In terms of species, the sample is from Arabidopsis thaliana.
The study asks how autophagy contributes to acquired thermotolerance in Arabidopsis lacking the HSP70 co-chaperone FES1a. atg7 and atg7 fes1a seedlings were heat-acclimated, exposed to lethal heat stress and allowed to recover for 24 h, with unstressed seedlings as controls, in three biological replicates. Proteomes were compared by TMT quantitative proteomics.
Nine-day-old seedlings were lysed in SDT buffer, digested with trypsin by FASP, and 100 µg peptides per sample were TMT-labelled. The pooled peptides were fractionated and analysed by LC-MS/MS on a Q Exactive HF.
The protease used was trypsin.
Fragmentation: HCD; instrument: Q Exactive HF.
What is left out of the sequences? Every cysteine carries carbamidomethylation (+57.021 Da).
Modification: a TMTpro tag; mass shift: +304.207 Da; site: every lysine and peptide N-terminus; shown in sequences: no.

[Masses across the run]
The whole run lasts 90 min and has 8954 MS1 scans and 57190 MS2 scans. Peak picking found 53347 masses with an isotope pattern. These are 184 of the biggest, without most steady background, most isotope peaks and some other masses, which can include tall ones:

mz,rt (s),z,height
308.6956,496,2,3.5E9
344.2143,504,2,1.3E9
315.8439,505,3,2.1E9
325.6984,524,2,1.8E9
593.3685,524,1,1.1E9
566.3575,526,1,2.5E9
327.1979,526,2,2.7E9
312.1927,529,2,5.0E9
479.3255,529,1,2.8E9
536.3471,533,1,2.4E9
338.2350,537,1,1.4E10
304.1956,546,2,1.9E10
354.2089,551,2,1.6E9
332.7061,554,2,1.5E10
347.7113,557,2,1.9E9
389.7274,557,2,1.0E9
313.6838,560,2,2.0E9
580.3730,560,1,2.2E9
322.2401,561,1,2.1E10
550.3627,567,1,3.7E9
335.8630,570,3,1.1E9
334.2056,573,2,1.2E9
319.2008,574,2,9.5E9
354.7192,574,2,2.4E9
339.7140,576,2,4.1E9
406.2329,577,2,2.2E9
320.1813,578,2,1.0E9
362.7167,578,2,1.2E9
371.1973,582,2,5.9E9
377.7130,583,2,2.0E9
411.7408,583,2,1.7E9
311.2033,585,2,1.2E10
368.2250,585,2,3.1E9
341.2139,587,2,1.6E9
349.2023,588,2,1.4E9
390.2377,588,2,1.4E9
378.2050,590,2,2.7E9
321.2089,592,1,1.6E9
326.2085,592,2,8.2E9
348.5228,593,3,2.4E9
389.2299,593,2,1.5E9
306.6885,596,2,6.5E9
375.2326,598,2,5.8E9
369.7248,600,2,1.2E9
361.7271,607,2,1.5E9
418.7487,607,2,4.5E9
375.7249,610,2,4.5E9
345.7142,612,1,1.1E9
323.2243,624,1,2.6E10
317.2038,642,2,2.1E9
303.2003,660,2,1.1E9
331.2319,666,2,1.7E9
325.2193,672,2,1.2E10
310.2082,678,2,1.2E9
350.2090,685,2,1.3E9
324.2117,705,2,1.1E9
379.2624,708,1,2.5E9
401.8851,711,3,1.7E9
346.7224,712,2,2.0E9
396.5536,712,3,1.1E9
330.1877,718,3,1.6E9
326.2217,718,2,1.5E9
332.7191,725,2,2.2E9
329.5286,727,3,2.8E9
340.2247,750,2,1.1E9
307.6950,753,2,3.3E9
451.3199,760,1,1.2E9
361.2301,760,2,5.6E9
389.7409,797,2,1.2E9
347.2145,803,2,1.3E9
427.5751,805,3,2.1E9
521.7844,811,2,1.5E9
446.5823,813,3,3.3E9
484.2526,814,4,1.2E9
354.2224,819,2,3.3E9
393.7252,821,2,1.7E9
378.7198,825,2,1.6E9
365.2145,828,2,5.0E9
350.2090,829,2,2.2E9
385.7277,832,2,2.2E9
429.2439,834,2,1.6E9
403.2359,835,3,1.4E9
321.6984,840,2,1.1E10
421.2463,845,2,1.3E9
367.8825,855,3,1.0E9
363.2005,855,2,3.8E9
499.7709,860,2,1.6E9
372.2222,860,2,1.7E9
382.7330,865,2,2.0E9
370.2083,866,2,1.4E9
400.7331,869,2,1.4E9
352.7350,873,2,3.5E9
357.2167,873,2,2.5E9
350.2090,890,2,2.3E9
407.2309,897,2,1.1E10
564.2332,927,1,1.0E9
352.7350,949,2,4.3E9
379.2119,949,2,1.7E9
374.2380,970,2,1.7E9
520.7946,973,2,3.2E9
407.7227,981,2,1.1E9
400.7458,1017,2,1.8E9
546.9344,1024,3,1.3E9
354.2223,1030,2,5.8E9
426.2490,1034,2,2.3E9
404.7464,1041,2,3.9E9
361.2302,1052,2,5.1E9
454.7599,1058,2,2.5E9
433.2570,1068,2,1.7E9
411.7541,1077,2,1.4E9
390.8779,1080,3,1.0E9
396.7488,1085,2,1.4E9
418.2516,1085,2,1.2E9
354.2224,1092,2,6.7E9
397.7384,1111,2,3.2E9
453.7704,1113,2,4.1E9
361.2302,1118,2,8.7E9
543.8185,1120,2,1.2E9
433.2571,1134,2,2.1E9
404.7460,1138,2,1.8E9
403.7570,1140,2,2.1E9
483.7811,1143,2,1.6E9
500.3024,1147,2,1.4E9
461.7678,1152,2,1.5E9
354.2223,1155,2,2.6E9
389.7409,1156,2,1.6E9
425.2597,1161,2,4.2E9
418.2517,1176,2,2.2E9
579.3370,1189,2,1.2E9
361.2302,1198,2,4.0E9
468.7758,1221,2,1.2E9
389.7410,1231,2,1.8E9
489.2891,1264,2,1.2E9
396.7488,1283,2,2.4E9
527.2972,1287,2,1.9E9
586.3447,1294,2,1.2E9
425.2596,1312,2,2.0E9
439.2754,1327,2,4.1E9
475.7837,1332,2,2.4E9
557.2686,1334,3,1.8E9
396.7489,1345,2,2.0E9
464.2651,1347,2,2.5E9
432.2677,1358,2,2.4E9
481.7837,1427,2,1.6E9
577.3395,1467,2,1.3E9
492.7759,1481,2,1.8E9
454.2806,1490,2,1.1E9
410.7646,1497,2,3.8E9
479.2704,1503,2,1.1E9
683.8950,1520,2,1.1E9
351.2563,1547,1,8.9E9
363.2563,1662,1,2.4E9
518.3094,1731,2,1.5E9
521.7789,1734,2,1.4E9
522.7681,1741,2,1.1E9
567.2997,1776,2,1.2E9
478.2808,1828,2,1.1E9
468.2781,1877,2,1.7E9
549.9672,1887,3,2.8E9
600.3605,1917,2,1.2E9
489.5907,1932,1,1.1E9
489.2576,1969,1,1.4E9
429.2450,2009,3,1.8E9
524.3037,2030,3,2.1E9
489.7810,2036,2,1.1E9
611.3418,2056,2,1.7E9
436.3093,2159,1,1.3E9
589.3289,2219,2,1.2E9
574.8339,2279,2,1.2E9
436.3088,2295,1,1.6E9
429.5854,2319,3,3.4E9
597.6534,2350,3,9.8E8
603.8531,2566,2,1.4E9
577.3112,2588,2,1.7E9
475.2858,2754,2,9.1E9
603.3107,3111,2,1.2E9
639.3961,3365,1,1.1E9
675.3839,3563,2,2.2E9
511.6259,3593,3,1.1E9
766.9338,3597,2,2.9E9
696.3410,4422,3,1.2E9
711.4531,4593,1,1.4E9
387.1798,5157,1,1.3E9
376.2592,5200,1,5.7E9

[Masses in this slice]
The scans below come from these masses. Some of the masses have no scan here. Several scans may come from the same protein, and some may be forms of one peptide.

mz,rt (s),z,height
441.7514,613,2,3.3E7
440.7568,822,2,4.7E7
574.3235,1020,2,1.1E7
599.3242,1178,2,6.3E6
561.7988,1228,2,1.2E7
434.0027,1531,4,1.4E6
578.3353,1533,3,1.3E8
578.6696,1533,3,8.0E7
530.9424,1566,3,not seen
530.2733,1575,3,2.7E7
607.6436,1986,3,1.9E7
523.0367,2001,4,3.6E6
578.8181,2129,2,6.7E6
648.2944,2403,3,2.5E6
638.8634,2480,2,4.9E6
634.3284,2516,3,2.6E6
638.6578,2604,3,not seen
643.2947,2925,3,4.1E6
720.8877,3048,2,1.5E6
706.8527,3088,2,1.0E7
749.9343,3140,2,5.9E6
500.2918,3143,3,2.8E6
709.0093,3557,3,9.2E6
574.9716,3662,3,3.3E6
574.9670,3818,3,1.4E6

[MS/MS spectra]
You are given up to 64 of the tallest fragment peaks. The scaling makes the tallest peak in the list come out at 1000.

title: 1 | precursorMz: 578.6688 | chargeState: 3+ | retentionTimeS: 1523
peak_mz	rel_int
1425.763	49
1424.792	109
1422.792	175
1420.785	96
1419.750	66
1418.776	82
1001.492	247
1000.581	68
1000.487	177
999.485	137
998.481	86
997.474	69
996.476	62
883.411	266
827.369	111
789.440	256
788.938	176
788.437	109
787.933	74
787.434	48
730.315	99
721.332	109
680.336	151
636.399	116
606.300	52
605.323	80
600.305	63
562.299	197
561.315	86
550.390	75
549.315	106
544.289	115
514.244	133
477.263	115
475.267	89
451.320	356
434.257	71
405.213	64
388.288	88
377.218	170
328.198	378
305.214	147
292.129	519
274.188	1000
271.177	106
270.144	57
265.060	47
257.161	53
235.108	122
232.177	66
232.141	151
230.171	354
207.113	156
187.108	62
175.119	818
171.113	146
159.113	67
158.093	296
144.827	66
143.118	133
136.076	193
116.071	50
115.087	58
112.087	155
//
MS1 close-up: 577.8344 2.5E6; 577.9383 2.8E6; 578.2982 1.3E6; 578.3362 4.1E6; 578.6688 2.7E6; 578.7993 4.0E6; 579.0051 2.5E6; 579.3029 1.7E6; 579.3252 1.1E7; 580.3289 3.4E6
Putative peptide: GEDDEKK selected as M+1
Certainty: 45%
Lower-ranked matches: none close
Fragment assignments:
- whole tag, 305.214
- y1, 451.320
- b3, 606.300
- b4, 721.332

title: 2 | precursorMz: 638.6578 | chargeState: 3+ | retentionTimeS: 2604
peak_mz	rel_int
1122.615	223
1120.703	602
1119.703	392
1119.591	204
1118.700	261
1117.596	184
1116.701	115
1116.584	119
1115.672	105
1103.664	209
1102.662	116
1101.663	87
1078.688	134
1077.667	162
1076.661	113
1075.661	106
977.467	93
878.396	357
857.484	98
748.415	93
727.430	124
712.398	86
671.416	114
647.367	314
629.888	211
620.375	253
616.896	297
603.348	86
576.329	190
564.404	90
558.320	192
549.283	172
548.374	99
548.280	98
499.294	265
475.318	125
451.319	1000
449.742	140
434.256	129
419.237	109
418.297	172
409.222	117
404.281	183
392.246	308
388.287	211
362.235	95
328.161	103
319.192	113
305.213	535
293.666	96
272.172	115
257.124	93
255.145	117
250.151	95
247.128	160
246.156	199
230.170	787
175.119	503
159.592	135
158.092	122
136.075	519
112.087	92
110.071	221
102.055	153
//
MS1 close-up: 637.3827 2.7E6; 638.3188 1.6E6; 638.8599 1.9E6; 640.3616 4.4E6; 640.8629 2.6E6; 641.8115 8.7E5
Putative peptide: SPSATSTVSNEEFPR selected as M+1
Certainty: 99%
Lower-ranked matches: none close
Fragment assignments:
- E immonium, 102.055
- R-NH3 immonium, 112.087
- y1-NH3, 158.092
- y1, 175.119
- y2-NH3, 255.145
- y2, 272.172
- whole tag, 305.213
- b1, 392.246
- y3, 419.237
- y4, 548.280
- y4 iso1, 549.283
- b3-H2O, 558.320
- b3, 576.329
- b4, 647.367
- b5, 748.415
- y7, 878.396
- y8, 977.467

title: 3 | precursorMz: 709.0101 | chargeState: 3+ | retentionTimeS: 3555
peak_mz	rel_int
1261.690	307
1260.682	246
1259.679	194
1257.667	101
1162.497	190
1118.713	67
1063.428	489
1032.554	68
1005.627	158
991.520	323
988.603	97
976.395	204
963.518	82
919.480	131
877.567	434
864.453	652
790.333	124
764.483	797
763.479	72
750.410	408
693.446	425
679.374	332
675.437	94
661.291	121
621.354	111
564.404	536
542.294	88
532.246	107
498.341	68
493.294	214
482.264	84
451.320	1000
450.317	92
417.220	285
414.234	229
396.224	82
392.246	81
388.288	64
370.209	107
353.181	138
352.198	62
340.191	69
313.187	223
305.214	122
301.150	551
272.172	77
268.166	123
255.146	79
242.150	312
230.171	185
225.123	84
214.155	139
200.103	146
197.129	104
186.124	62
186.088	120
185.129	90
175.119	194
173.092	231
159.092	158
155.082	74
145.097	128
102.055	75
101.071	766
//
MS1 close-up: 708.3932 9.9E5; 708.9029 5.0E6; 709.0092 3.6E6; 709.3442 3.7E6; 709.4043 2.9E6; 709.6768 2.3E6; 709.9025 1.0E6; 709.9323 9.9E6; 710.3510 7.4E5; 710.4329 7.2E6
Putative peptide: STWANVVSGEEEDQNR
Certainty: 99%
Lower-ranked matches: none close
Fragment assignments:
- Q immonium, 101.071
- E immonium, 102.055
- W immonium, 159.092
- y1, 175.119
- whole tag, 305.214
- internal NVV, 313.187
- b1, 392.246
- y3, 417.220
- b2, 493.294
- y4, 532.246
- y5, 661.291
- b3, 679.374
- b4, 750.410
- y6, 790.333
- b5, 864.453
- b6, 963.518
- y8, 976.395
- y9, 1063.428
- y10, 1162.497

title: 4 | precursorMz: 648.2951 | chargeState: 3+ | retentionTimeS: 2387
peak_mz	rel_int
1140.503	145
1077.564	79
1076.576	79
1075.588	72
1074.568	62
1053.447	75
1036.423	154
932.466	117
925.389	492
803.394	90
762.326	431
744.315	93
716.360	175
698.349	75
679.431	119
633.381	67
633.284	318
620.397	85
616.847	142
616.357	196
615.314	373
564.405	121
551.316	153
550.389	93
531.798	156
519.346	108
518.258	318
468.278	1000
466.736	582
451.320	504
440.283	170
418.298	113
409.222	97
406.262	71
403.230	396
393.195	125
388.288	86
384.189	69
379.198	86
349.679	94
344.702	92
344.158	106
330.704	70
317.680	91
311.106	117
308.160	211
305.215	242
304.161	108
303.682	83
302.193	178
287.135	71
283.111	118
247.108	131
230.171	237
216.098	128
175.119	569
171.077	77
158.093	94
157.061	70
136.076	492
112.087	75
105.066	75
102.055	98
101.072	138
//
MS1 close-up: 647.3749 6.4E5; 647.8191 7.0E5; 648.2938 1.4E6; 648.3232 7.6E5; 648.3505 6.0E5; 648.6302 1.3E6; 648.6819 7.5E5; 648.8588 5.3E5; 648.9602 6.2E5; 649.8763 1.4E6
Putative peptide: YM(ox)TSSQYEDDVER
Certainty: 99%
Lower-ranked matches: none close
Fragment assignments:
- Q immonium, 101.072
- E immonium, 102.055
- R-NH3 immonium, 112.087
- Y immonium, 136.076
- y1-NH3, 158.093
- y1, 175.119
- internal SQ, 216.098
- y2-NH3, 287.135
- y2, 304.161
- whole tag, 305.215
- y3, 403.230
- a1, 440.283
- b1, 468.278
- y4, 518.258
- b2-CH4SO, 551.316
- b2, 615.314
- y5, 633.284
- b3-H2O, 698.349
- b3, 716.360
- y6-H2O, 744.315
- y6, 762.326
- b4, 803.394
- y7, 925.389
- y8-NH3, 1036.423
- y8, 1053.447

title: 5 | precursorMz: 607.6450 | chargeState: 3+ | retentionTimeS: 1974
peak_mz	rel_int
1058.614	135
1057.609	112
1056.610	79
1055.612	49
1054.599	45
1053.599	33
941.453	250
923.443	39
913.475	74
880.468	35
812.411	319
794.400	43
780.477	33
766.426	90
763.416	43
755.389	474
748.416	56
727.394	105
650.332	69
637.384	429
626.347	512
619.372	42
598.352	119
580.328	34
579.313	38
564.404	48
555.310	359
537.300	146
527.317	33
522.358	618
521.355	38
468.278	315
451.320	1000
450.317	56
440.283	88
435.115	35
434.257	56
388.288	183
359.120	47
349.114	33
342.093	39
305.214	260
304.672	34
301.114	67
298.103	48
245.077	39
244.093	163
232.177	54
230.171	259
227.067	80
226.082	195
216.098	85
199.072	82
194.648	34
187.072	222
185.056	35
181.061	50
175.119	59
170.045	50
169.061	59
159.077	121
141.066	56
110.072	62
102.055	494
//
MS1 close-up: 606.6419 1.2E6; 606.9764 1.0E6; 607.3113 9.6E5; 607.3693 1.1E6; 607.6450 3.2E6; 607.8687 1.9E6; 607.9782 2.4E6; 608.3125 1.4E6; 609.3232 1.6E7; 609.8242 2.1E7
Putative peptide: YSAEGENEDAK
Certainty: 99%
Lower-ranked matches: none close
Fragment assignments:
- E immonium, 102.055
- internal SA-H2O, 141.066
- internal SA, 159.077
- internal EG-H2O, 169.061
- internal EG, 187.072
- internal EN-CO, 216.098
- internal EN-H2O, 226.082
- internal ED-H2O, 227.067
- internal EN, 244.093
- internal ED, 245.077
- internal GEN, 301.114
- whole tag, 305.214
- internal NED, 359.120
- a1, 440.283
- y1, 451.320
- b1, 468.278
- y2, 522.358
- a2, 527.317
- b2-H2O, 537.300
- b2, 555.310
- a3, 598.352
- y3-H2O, 619.372
- b3, 626.347
- y3, 637.384
- a4, 727.394
- y4-H2O, 748.416
- b4, 755.389
- y4, 766.426
- b5-H2O, 794.400
- b5, 812.411
- y5, 880.468
- b6-H2O, 923.443
- b6, 941.453

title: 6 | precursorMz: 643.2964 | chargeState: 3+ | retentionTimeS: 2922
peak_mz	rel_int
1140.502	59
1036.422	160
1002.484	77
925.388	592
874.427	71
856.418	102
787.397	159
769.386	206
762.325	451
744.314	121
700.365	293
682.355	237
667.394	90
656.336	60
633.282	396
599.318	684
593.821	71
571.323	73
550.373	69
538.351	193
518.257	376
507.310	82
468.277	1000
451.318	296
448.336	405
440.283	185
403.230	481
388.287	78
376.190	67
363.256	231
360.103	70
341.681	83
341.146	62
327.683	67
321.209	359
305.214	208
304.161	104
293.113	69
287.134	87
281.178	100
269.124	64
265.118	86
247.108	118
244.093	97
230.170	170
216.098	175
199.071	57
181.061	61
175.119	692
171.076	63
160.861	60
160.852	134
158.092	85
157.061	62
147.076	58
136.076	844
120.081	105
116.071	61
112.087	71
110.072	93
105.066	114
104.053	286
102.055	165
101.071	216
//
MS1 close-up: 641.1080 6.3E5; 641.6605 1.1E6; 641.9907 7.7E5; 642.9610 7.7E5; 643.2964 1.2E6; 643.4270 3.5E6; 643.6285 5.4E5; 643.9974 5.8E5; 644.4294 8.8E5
Putative peptide: YMTSSQYEDDVER selected as M+1
Certainty: 99%
Lower-ranked matches: none close
Fragment assignments:
- Q immonium, 101.071
- E immonium, 102.055
- M immonium, 104.053
- R-NH3 immonium, 112.087
- Y immonium, 136.076
- y1-NH3, 158.092
- y1, 175.119
- internal SQ, 216.098
- internal YE-CO, 265.118
- y2-NH3, 287.134
- internal YE, 293.113
- y2, 304.161
- whole tag, 305.214
- internal EDD, 360.103
- y3, 403.230
- a1, 440.283
- b1, 468.277
- y4, 518.257
- a2, 571.323
- b2, 599.318
- y5, 633.282
- b3-H2O, 682.355
- b3, 700.365
- y6-H2O, 744.314
- y6, 762.325
- b4-H2O, 769.386
- b4, 787.397
- b5-H2O, 856.418
- b5, 874.427
- y7, 925.388
- b6, 1002.484
- y8-NH3, 1036.422

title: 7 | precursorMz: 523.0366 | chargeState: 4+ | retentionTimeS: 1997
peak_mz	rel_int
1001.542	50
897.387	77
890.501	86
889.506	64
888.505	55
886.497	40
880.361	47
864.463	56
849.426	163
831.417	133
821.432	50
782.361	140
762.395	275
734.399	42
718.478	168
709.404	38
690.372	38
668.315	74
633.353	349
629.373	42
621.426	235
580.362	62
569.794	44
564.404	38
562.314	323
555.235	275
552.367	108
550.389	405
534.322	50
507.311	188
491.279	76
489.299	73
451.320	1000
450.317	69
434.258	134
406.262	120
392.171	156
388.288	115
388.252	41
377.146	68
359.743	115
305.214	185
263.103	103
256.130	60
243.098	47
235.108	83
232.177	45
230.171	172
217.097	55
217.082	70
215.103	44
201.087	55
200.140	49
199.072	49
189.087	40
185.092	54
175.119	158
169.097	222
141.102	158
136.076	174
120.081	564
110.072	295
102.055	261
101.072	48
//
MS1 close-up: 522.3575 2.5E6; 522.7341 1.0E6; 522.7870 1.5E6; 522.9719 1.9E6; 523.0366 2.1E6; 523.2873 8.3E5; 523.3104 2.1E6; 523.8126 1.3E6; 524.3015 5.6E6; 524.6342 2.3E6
Putative peptide: TTIEDHHLQEEK selected as M+1
Certainty: 99%
Lower-ranked matches: none close
Fragment assignments:
- Q immonium, 101.072
- E immonium, 102.055
- H immonium, 110.072
- whole tag, 305.214
- b1, 406.262
- y1, 451.320
- b2-H2O, 489.299
- b2, 507.311
- b7++, 569.794
- y2, 580.362
- b9++, 690.372
- y3, 709.404
- b5, 864.463

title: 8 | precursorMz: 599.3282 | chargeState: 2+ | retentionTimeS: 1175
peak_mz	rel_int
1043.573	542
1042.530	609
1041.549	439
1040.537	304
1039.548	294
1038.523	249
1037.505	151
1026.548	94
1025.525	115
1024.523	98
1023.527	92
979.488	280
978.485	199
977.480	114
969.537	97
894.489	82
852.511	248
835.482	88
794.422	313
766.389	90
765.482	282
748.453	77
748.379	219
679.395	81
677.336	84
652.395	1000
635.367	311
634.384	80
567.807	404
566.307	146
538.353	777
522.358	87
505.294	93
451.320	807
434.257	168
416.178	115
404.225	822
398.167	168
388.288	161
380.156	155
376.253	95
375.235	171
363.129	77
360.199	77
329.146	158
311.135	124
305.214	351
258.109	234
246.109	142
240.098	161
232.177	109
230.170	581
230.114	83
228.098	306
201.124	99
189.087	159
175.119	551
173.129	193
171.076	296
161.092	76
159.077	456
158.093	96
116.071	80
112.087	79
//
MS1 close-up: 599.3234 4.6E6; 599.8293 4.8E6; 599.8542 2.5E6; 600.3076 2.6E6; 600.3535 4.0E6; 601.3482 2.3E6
Putative peptide: SSSLDTQR
Certainty: 90%
Lower-ranked matches: none close
Fragment assignments:
- R-NH3 immonium, 112.087
- y1-NH3, 158.093
- y1, 175.119
- whole tag, 305.214
- y3, 404.225
- b3, 566.307
- b4, 679.395
- b5, 794.422
- b7, 1023.527
- b7 iso1, 1024.523
- b7 iso2, 1025.525

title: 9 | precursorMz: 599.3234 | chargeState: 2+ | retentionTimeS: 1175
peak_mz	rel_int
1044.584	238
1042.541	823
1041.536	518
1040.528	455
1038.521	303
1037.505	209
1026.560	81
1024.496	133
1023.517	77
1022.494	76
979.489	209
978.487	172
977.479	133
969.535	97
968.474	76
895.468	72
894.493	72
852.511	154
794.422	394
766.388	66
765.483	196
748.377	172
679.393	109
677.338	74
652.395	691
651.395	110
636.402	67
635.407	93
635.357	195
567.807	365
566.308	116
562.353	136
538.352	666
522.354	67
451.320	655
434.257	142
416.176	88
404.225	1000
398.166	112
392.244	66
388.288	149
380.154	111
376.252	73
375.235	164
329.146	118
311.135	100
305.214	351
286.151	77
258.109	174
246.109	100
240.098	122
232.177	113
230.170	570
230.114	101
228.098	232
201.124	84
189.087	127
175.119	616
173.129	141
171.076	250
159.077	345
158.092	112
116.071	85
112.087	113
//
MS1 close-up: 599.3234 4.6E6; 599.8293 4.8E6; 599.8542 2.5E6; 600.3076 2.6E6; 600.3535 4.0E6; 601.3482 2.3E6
Same precursor as scan 8 and at about the same time. Recurring here: scan 8's b3, b4, b5, b7, y1 and y3.
Putative peptide: SSSLDTQR
Certainty: 99%
Lower-ranked matches: none close
Fragment assignments:
- R-NH3 immonium, 112.087
- y1-NH3, 158.092
- y1, 175.119
- y2-NH3, 286.151
- whole tag, 305.214
- b1, 392.244
- y3, 404.225
- b3, 566.308
- a4, 651.395
- b4, 679.393
- b5, 794.422
- b6, 895.468
- b7, 1023.517

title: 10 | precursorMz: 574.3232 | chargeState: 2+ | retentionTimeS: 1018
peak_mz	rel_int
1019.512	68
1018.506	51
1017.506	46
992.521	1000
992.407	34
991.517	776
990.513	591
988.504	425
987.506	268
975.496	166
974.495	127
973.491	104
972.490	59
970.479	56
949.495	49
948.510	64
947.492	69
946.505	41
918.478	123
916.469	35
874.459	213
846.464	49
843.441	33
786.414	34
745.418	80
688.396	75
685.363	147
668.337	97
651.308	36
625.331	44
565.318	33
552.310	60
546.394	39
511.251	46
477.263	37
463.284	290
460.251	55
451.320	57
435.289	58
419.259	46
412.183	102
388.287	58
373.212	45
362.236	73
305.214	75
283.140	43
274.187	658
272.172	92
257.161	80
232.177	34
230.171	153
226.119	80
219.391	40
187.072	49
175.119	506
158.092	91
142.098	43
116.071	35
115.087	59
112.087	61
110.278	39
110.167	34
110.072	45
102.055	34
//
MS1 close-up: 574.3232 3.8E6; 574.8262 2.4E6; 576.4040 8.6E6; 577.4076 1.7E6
Putative peptide: GTPQGEVR
Certainty: 99%
Lower-ranked matches: none close
Fragment assignments:
- E immonium, 102.055
- R-NH3 immonium, 112.087
- y1-NH3, 158.092
- y1, 175.119
- y2-NH3, 257.161
- y2, 274.187
- internal PQG, 283.140
- whole tag, 305.214
- b1, 362.236
- internal PQGE, 412.183
- a2, 435.289
- y4, 460.251
- b2, 463.284
- internal PQGEV, 511.251
- precursor-H2O++, 565.318
- y6-NH3, 668.337
- y6, 685.363
- b4, 688.396
- b5, 745.418
- y7, 786.414
- a6, 846.464
- b6, 874.459

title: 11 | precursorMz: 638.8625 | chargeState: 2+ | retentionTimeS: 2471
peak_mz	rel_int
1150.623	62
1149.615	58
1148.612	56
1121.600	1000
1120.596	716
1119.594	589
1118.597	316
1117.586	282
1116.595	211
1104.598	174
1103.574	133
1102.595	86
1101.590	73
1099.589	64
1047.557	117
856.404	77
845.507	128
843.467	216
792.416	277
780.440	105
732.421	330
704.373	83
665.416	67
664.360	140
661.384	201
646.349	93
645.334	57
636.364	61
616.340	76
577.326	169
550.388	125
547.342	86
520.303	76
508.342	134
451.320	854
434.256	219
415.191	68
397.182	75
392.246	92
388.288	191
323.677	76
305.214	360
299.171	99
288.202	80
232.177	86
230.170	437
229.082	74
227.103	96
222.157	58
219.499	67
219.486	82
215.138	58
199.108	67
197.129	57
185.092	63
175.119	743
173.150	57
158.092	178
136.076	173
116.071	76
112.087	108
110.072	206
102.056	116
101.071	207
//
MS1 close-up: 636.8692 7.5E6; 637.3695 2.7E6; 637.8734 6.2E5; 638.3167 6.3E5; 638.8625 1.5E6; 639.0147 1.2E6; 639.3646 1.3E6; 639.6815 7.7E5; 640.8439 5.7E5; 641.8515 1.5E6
Putative peptide: ELNAIQER
Certainty: 99%
Lower-ranked matches: none close
Fragment assignments:
- Q immonium, 101.071
- E immonium, 102.056
- R-NH3 immonium, 112.087
- y1-NH3, 158.092
- y1, 175.119
- internal LNA, 299.171
- whole tag, 305.214
- y3-NH3, 415.191
- b1, 434.256
- b2, 547.342
- y5, 616.340
- b3, 661.384
- b4, 732.421
- y7, 843.467
- b5, 845.507
- b7, 1102.595

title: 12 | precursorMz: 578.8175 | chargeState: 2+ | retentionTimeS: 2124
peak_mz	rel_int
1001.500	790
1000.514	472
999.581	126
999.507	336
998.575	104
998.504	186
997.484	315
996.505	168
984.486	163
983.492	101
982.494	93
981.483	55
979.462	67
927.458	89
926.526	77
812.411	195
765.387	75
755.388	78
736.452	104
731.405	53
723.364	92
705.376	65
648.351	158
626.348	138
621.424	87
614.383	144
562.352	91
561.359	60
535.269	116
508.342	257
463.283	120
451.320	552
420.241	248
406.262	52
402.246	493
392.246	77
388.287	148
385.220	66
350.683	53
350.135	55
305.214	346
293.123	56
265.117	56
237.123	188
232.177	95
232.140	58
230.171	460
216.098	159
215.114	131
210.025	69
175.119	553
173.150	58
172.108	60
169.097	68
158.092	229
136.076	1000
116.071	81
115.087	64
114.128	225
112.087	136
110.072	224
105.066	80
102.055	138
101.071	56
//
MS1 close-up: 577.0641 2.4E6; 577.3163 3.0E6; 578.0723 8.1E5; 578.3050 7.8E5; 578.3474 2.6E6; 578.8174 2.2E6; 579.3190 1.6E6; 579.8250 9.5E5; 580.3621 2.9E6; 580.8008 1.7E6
Putative peptide: SAYEGLGR
Certainty: 99%
Lower-ranked matches: none close
Fragment assignments:
- E immonium, 102.055
- R-NH3 immonium, 112.087
- Y immonium, 136.076
- y1-NH3, 158.092
- y1, 175.119
- y2-NH3, 215.114
- y2, 232.140
- whole tag, 305.214
- internal YEG, 350.135
- y4-NH3, 385.220
- b1, 392.246
- y4, 402.246
- b2, 463.283
- b3, 626.348
- b4, 755.388
- y7, 765.387
- b5, 812.411

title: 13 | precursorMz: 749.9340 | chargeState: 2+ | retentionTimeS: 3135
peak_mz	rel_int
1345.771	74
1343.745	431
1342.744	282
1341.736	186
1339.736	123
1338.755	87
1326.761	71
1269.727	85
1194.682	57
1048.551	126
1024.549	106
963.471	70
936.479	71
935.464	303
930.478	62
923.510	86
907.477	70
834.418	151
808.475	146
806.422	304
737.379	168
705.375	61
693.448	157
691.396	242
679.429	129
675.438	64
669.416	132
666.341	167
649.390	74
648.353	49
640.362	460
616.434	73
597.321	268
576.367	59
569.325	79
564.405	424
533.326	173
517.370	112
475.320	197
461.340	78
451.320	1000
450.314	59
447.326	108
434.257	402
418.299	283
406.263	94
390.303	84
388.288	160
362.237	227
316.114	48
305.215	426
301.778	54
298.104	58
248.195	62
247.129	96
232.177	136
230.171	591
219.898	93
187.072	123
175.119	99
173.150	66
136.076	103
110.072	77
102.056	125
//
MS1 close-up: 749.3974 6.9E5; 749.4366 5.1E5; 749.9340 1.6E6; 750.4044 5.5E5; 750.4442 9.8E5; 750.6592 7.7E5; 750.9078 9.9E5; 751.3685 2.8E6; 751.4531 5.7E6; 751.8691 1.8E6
Putative peptide: GITDDELK
Certainty: 99%
Lower-ranked matches: none close
Fragment assignments:
- E immonium, 102.056
- whole tag, 305.215
- b1, 362.237
- a2, 447.326
- y1, 451.320
- b2, 475.320
- y2, 564.405
- y7++, 569.325
- b3, 576.367
- y3-H2O, 675.438
- b4, 691.396
- y3, 693.448
- b5, 806.422
- y4, 808.475
- y5, 923.510
- b6, 935.464
- y6, 1024.549
- b7, 1048.551

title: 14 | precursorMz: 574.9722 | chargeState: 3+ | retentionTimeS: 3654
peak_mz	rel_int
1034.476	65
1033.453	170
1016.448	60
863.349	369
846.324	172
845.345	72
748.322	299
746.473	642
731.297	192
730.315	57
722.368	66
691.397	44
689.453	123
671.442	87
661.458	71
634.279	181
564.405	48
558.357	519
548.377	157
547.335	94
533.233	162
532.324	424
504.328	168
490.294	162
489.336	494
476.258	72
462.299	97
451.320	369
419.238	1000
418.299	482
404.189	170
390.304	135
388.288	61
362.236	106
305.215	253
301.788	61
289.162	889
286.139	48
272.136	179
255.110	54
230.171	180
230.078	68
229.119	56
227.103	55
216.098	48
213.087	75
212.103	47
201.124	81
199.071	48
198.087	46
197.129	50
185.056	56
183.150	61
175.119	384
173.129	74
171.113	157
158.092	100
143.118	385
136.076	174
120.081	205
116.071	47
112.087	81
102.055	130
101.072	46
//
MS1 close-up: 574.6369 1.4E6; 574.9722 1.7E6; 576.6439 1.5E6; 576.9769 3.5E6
Putative peptide: LASIGLDNTEDNR selected as M+1
Certainty: 99%
Lower-ranked matches: none close
Fragment assignments:
- E immonium, 102.055
- R-NH3 immonium, 112.087
- internal IG-CO, 143.118
- y1-NH3, 158.092
- internal IG, 171.113
- internal SI-CO, 173.129
- y1, 175.119
- internal NT-H2O, 198.087
- internal SI, 201.124
- internal NT, 216.098
- internal LD, 229.119
- internal DN, 230.078
- y2-NH3, 272.136
- internal GLD, 286.139
- y2, 289.162
- whole tag, 305.215
- a1, 390.304
- y3, 404.189
- b1, 418.299
- b2, 489.336
- y4, 533.233
- a3, 548.377
- b3-H2O, 558.357
- y5, 634.279
- a4, 661.458
- b4-H2O, 671.442
- b4, 689.453
- y6-H2O, 730.315
- y6-NH3, 731.297
- b5, 746.473
- y6, 748.322
- y7-H2O, 845.345
- y7-NH3, 846.324
- y7, 863.349
- y9, 1033.453

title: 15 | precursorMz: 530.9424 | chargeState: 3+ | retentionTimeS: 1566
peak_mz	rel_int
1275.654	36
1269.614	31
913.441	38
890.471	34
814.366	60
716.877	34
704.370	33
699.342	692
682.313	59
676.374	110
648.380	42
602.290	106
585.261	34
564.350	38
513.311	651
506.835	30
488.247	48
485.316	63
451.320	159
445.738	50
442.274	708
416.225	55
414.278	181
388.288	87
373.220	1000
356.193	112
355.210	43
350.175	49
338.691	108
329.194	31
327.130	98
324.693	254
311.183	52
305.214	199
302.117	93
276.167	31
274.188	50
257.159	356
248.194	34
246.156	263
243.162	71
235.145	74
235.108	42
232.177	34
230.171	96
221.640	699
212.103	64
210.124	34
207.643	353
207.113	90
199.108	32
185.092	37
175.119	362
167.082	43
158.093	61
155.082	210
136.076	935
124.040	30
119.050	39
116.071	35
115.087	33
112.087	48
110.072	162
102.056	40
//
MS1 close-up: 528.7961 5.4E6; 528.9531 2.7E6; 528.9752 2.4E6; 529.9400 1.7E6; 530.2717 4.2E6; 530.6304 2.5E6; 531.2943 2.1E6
Putative peptide: HAYVDPNDPTR selected as M+2
Certainty: 99%
Lower-ranked matches: none close
Fragment assignments:
- H immonium, 110.072
- R-NH3 immonium, 112.087
- Y immonium, 136.076
- y1-NH3, 158.093
- y1, 175.119
- internal PT, 199.108
- internal AY-CO, 207.113
- internal PN, 212.103
- b1++, 221.640
- internal AY, 235.108
- b2++, 257.159
- y2, 276.167
- whole tag, 305.214
- internal DPN, 327.130
- b3++, 338.691
- y6++, 350.175
- y3-H2O, 355.210
- y3-NH3, 356.193
- y3, 373.220
- a1, 414.278
- b1, 442.274
- b5++, 445.738
- a2, 485.316
- y4, 488.247
- b2, 513.311
- y5-NH3, 585.261
- y5, 602.290
- a3, 648.380
- b3, 676.374
- y6-NH3, 682.313
- y6, 699.342
- y7, 814.366
- b5, 890.471
- y8, 913.441

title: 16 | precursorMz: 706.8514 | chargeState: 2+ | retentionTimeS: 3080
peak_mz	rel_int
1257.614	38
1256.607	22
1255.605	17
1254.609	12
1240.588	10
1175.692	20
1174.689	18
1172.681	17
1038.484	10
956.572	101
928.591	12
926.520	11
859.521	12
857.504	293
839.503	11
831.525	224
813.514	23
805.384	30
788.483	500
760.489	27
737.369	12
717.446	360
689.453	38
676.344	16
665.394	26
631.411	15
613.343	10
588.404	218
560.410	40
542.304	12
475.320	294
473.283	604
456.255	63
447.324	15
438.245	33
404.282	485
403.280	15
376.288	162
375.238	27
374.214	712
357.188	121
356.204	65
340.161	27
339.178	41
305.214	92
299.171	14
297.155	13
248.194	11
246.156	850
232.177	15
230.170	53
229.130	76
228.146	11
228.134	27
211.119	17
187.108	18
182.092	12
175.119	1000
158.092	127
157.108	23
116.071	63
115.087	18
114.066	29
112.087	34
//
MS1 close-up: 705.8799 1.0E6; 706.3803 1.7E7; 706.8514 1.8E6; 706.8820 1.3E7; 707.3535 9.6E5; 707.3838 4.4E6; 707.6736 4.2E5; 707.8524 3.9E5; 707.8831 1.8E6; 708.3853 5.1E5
Putative peptide: STDEWDLSR
Certainty: 95%
Lower-ranked matches: none close
Fragment assignments:
- R-NH3 immonium, 112.087
- y1-H2O, 157.108
- y1-NH3, 158.092
- y1, 175.119
- whole tag, 305.214
- y3, 375.238
- y5, 676.344
- b4, 737.369
- y6, 805.384
- b6, 1038.484

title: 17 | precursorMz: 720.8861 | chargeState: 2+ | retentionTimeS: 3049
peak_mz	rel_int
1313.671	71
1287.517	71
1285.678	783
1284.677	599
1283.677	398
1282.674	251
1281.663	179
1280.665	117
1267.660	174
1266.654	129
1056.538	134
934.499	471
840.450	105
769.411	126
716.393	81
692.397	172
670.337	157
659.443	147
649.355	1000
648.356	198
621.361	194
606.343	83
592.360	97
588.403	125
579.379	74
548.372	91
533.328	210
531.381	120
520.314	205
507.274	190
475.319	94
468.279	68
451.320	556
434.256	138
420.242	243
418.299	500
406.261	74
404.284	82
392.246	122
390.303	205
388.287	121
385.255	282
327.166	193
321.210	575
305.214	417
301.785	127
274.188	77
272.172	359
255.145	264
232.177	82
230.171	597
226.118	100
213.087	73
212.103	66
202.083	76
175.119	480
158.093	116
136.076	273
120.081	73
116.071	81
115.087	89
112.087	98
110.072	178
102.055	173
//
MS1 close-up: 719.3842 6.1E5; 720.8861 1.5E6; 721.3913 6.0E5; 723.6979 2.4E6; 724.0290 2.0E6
Putative peptide: SDYVASEIPR
Certainty: 99%
Lower-ranked matches: none close
Fragment assignments:
- E immonium, 102.055
- R-NH3 immonium, 112.087
- Y immonium, 136.076
- y1-NH3, 158.093
- y1, 175.119
- y2-NH3, 255.145
- y2, 272.172
- whole tag, 305.214
- y3, 385.255
- b1, 392.246
- b2, 507.274
- b3, 670.337
- b4, 769.411
- b5, 840.450
- y8, 934.499
- b9, 1266.654
- b9 iso1, 1267.660

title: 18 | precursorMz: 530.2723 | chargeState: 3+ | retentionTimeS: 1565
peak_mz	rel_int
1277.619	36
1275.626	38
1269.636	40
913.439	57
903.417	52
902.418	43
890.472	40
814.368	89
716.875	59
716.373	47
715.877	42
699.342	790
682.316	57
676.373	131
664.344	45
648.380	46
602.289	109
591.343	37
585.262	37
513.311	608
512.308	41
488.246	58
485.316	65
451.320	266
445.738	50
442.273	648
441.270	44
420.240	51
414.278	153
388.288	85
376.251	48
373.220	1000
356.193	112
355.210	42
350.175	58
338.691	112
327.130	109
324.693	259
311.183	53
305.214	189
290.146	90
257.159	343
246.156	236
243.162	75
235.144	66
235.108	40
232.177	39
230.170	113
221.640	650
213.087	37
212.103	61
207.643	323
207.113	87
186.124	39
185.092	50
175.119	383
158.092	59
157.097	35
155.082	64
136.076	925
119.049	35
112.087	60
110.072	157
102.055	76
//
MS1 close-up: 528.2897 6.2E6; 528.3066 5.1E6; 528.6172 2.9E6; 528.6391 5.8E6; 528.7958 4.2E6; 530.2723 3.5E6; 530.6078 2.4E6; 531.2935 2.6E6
Putative peptide: HAYVDPNDPTR
Certainty: 99%
Lower-ranked matches: none close
Fragment assignments:
- H immonium, 110.072
- R-NH3 immonium, 112.087
- Y immonium, 136.076
- y1-NH3, 158.092
- y1, 175.119
- internal DP-CO, 185.092
- internal AY-CO, 207.113
- internal PN, 212.103
- internal DP, 213.087
- b1++, 221.640
- internal AY, 235.108
- b2++, 257.159
- whole tag, 305.214
- internal DPN, 327.130
- b3++, 338.691
- y6++, 350.175
- y3-H2O, 355.210
- y3-NH3, 356.193
- y3, 373.220
- a1, 414.278
- b1, 442.273
- b5++, 445.738
- a2, 485.316
- y4, 488.246
- b2, 513.311
- y5-NH3, 585.262
- y5, 602.289
- a3, 648.380
- b3, 676.373
- y6-NH3, 682.316
- y6, 699.342
- y7, 814.368
- b5, 890.472
- y8, 913.439

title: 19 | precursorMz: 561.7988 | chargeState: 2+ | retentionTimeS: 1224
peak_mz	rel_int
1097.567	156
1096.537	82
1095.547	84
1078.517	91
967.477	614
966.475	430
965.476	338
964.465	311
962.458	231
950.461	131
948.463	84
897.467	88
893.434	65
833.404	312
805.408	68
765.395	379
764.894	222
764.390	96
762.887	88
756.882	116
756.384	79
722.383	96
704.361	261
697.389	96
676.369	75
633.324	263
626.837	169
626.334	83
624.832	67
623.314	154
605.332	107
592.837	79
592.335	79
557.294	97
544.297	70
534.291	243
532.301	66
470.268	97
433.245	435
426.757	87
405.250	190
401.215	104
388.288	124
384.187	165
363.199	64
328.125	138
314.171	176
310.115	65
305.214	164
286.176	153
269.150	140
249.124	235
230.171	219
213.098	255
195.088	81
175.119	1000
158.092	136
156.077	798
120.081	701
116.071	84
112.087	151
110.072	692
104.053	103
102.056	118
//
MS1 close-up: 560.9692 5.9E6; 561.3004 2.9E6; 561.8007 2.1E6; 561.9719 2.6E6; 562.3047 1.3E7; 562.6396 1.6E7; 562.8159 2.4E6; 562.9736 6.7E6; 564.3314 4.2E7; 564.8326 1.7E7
Putative peptide: ASCVPER
Certainty: 75%
Lower-ranked matches: none close
Fragment assignments:
- E immonium, 102.056
- R-NH3 immonium, 112.087
- y1-NH3, 158.092
- y1, 175.119
- whole tag, 305.214
- y3-NH3, 384.187
- y3, 401.215
- b3, 623.314
- b4, 722.383

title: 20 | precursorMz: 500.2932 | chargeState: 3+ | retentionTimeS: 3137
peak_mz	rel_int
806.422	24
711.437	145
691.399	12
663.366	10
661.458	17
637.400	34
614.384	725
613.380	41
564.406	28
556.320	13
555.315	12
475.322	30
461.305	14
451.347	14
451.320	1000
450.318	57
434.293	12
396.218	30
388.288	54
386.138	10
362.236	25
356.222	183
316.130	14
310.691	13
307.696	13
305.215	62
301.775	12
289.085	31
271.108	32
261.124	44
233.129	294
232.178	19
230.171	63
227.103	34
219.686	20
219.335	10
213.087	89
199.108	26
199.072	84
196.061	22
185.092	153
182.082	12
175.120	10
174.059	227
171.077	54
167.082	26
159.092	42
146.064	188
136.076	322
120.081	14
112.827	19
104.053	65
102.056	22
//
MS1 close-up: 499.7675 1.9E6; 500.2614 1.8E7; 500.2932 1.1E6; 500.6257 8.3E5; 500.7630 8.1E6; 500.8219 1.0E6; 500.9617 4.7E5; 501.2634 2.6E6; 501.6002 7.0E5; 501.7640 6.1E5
Same neutral mass as scan 13, in a different charge state and at about the same time. Shared peaks include that scan's b1, b2, b4, b5, y1 and y2.
Putative peptide: GITDDELK
Certainty: 99%
Lower-ranked matches: none close
Fragment assignments:
- E immonium, 102.056
- whole tag, 305.215
- b1, 362.236
- y1-NH3, 434.293
- y1, 451.320
- b2, 475.322
- y2, 564.406
- b4, 691.399
- b5, 806.422

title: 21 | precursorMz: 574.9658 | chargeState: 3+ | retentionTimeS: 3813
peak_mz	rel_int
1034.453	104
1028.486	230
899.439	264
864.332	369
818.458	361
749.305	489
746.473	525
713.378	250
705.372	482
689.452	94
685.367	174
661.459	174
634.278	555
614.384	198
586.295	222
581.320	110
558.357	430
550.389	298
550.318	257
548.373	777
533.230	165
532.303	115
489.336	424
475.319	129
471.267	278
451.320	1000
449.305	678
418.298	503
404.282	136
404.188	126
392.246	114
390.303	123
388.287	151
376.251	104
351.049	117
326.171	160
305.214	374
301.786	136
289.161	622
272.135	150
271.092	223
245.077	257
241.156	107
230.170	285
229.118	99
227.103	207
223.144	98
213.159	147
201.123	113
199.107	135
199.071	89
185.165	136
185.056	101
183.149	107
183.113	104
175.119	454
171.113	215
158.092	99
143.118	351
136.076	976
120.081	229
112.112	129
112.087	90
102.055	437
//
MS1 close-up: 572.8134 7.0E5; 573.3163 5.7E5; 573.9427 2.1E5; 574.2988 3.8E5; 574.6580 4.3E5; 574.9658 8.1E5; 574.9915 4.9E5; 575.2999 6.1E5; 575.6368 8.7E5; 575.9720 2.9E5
Putative peptide: LASIGLDN(deam)TEDNR
Certainty: 99%
Lower-ranked matches: none close
Fragment assignments:
- E immonium, 102.055
- R-NH3 immonium, 112.087
- y1-NH3, 158.092
- y1, 175.119
- y2-NH3, 272.135
- y2, 289.161
- whole tag, 305.214
- a1, 390.303
- y3, 404.188
- b1, 418.298
- b2, 489.336
- y4, 533.230
- a3, 548.373
- b3-H2O, 558.357
- y5, 634.278
- a4, 661.459
- b4, 689.452
- b5, 746.473
- y6, 749.305
- y7, 864.332

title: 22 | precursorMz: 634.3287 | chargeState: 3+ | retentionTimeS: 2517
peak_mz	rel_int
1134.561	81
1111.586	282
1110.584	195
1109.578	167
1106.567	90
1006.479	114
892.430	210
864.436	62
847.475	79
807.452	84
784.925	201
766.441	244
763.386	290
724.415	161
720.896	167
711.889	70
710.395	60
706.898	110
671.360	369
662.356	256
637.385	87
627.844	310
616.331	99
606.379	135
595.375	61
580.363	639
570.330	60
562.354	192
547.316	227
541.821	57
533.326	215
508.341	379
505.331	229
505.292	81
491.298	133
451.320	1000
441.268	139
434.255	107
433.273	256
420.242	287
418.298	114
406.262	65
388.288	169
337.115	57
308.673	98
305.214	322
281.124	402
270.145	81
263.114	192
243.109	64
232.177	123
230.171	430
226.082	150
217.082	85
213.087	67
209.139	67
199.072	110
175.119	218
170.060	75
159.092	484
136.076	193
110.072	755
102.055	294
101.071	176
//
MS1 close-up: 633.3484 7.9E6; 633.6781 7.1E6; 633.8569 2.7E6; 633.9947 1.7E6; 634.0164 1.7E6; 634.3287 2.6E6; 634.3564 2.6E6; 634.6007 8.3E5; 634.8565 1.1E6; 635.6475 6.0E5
Putative peptide: QNSEENQWEK selected as M+1
Certainty: 99%
Lower-ranked matches: none close
Fragment assignments:
- Q immonium, 101.071
- E immonium, 102.055
- W immonium, 159.092
- whole tag, 305.214
- b1, 433.273
- y1, 451.320
- b2, 547.316
- y2-H2O, 562.354
- y2, 580.363
- b3-H2O, 616.331
- b4, 763.386
- y3, 766.441
- a5, 864.436
- b5, 892.430
- b6, 1006.479

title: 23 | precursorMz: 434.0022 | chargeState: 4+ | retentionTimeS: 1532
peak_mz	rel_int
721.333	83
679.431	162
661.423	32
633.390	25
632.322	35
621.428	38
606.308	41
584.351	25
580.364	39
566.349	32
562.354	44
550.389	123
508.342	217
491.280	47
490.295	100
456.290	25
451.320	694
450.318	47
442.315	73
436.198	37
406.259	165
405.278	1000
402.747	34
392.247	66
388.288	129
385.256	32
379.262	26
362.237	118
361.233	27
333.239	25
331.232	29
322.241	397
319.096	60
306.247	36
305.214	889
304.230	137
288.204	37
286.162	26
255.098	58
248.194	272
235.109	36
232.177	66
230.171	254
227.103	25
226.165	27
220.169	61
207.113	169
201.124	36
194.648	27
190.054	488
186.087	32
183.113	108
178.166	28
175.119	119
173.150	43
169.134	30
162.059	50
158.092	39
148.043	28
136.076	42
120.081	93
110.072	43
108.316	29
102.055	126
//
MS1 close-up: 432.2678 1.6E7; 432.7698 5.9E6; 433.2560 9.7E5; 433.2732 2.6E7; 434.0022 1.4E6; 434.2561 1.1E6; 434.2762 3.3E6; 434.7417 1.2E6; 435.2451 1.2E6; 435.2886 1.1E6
Putative peptide: GEDDEKK
Certainty: 90%
Lower-ranked matches: none close
Fragment assignments:
- E immonium, 102.055
- y1++, 226.165
- whole tag, 305.214
- b1, 362.237
- y2++, 442.315
- y1, 451.320
- b2, 491.280
- b3, 606.308
- b4, 721.333

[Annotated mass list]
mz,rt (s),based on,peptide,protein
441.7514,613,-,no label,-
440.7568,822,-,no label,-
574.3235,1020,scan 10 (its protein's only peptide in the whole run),GTPQGEVR,F28O9.70 (rests on one peptide)
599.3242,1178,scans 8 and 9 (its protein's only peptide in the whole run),SSSLDTQR,PUB4 (or a close relative) (rests on one peptide)
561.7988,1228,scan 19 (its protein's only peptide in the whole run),ASCVPER (uncertain),"Outer membrane OMP85 family protein (A0A5S9Y1Z2), if the peptide is right (rests on one peptide)"
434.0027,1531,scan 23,GEDDEKK,Cellulose synthase (A0A7G2FHE6)
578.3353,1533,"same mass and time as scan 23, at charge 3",GEDDEKK,Cellulose synthase (A0A7G2FHE6)
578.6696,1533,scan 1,GEDDEKK selected as M+1 (only a guess),"Cellulose synthase (A0A7G2FHE6), if the peptide is right"
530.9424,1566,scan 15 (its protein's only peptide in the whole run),HAYVDPNDPTR selected as M+2,Classical AGP protein (Q9LYG2) (rests on one peptide)
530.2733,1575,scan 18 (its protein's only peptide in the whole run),HAYVDPNDPTR,Classical AGP protein (Q9LYG2) (rests on one peptide)
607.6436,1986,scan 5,YSAEGENEDAK,FBA3
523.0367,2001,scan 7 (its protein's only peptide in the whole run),TTIEDHHLQEEK selected as M+1,"BZIP protein, putative; 48652-45869 (Q9C824) (rests on one peptide)"
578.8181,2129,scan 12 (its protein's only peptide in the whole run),SAYEGLGR,COG8 (rests on one peptide)
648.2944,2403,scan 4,YM(ox)TSSQYEDDVER,Cellulose synthase (A0A7G2FHE6)
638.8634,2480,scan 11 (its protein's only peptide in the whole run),ELNAIQER,IDN2 (rests on one peptide)
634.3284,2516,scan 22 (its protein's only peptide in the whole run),QNSEENQWEK selected as M+1,Putative serine protease-like protein (Q8RWB6) (rests on one peptide)
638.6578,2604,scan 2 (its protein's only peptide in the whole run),SPSATSTVSNEEFPR selected as M+1,PUB4 (rests on one peptide)
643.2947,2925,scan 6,YMTSSQYEDDVER selected as M+1,Cellulose synthase (A0A7G2FHE6)
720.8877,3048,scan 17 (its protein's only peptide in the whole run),SDYVASEIPR,At4g20840 (rests on one peptide)
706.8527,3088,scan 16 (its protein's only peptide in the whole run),STDEWDLSR,CPI1 (rests on one peptide)
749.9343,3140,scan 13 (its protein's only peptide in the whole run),GITDDELK,Proteasome subunit beta type-6 (A0A7G2F214) (rests on one peptide)
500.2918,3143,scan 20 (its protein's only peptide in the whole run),GITDDELK,Proteasome subunit beta type-6 (A0A7G2F214) (rests on one peptide)
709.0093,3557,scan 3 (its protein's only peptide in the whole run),STWANVVSGEEEDQNR,Putative serine protease-like protein (Q8RWB6) (rests on one peptide)
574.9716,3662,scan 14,LASIGLDNTEDNR selected as M+1,FBA3
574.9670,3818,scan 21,LASIGLDN(deam)TEDNR,FBA3

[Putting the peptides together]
- Scans 2, 8 and 9: 2 peptides of U-box domain-containing protein 4 (PUB4, O22193). These scans cover residues 441-455 and 552-559 of its 826 residues. 1 of the peptides could also come from a close relative.
- Scans 3 and 22: 2 peptides of Putative serine protease-like protein (Q8RWB6). These scans cover residues 38-53 and 63-72 of its 434 residues.
- Scans 4, 6 and 23: 2 peptides of Cellulose synthase (AT9943_LOCUS21233, A0A7G2FHE6). These scans cover residues 85-97 and 215-221 of its 1409 residues. Scan 1 may belong here too.
- Scans 5, 14 and 21: 2 peptides of Fructose-bisphosphate aldolase 3, chloroplastic (FBA3, Q9ZU52). These scans cover residues 76-88 and 371-381 of its 391 residues.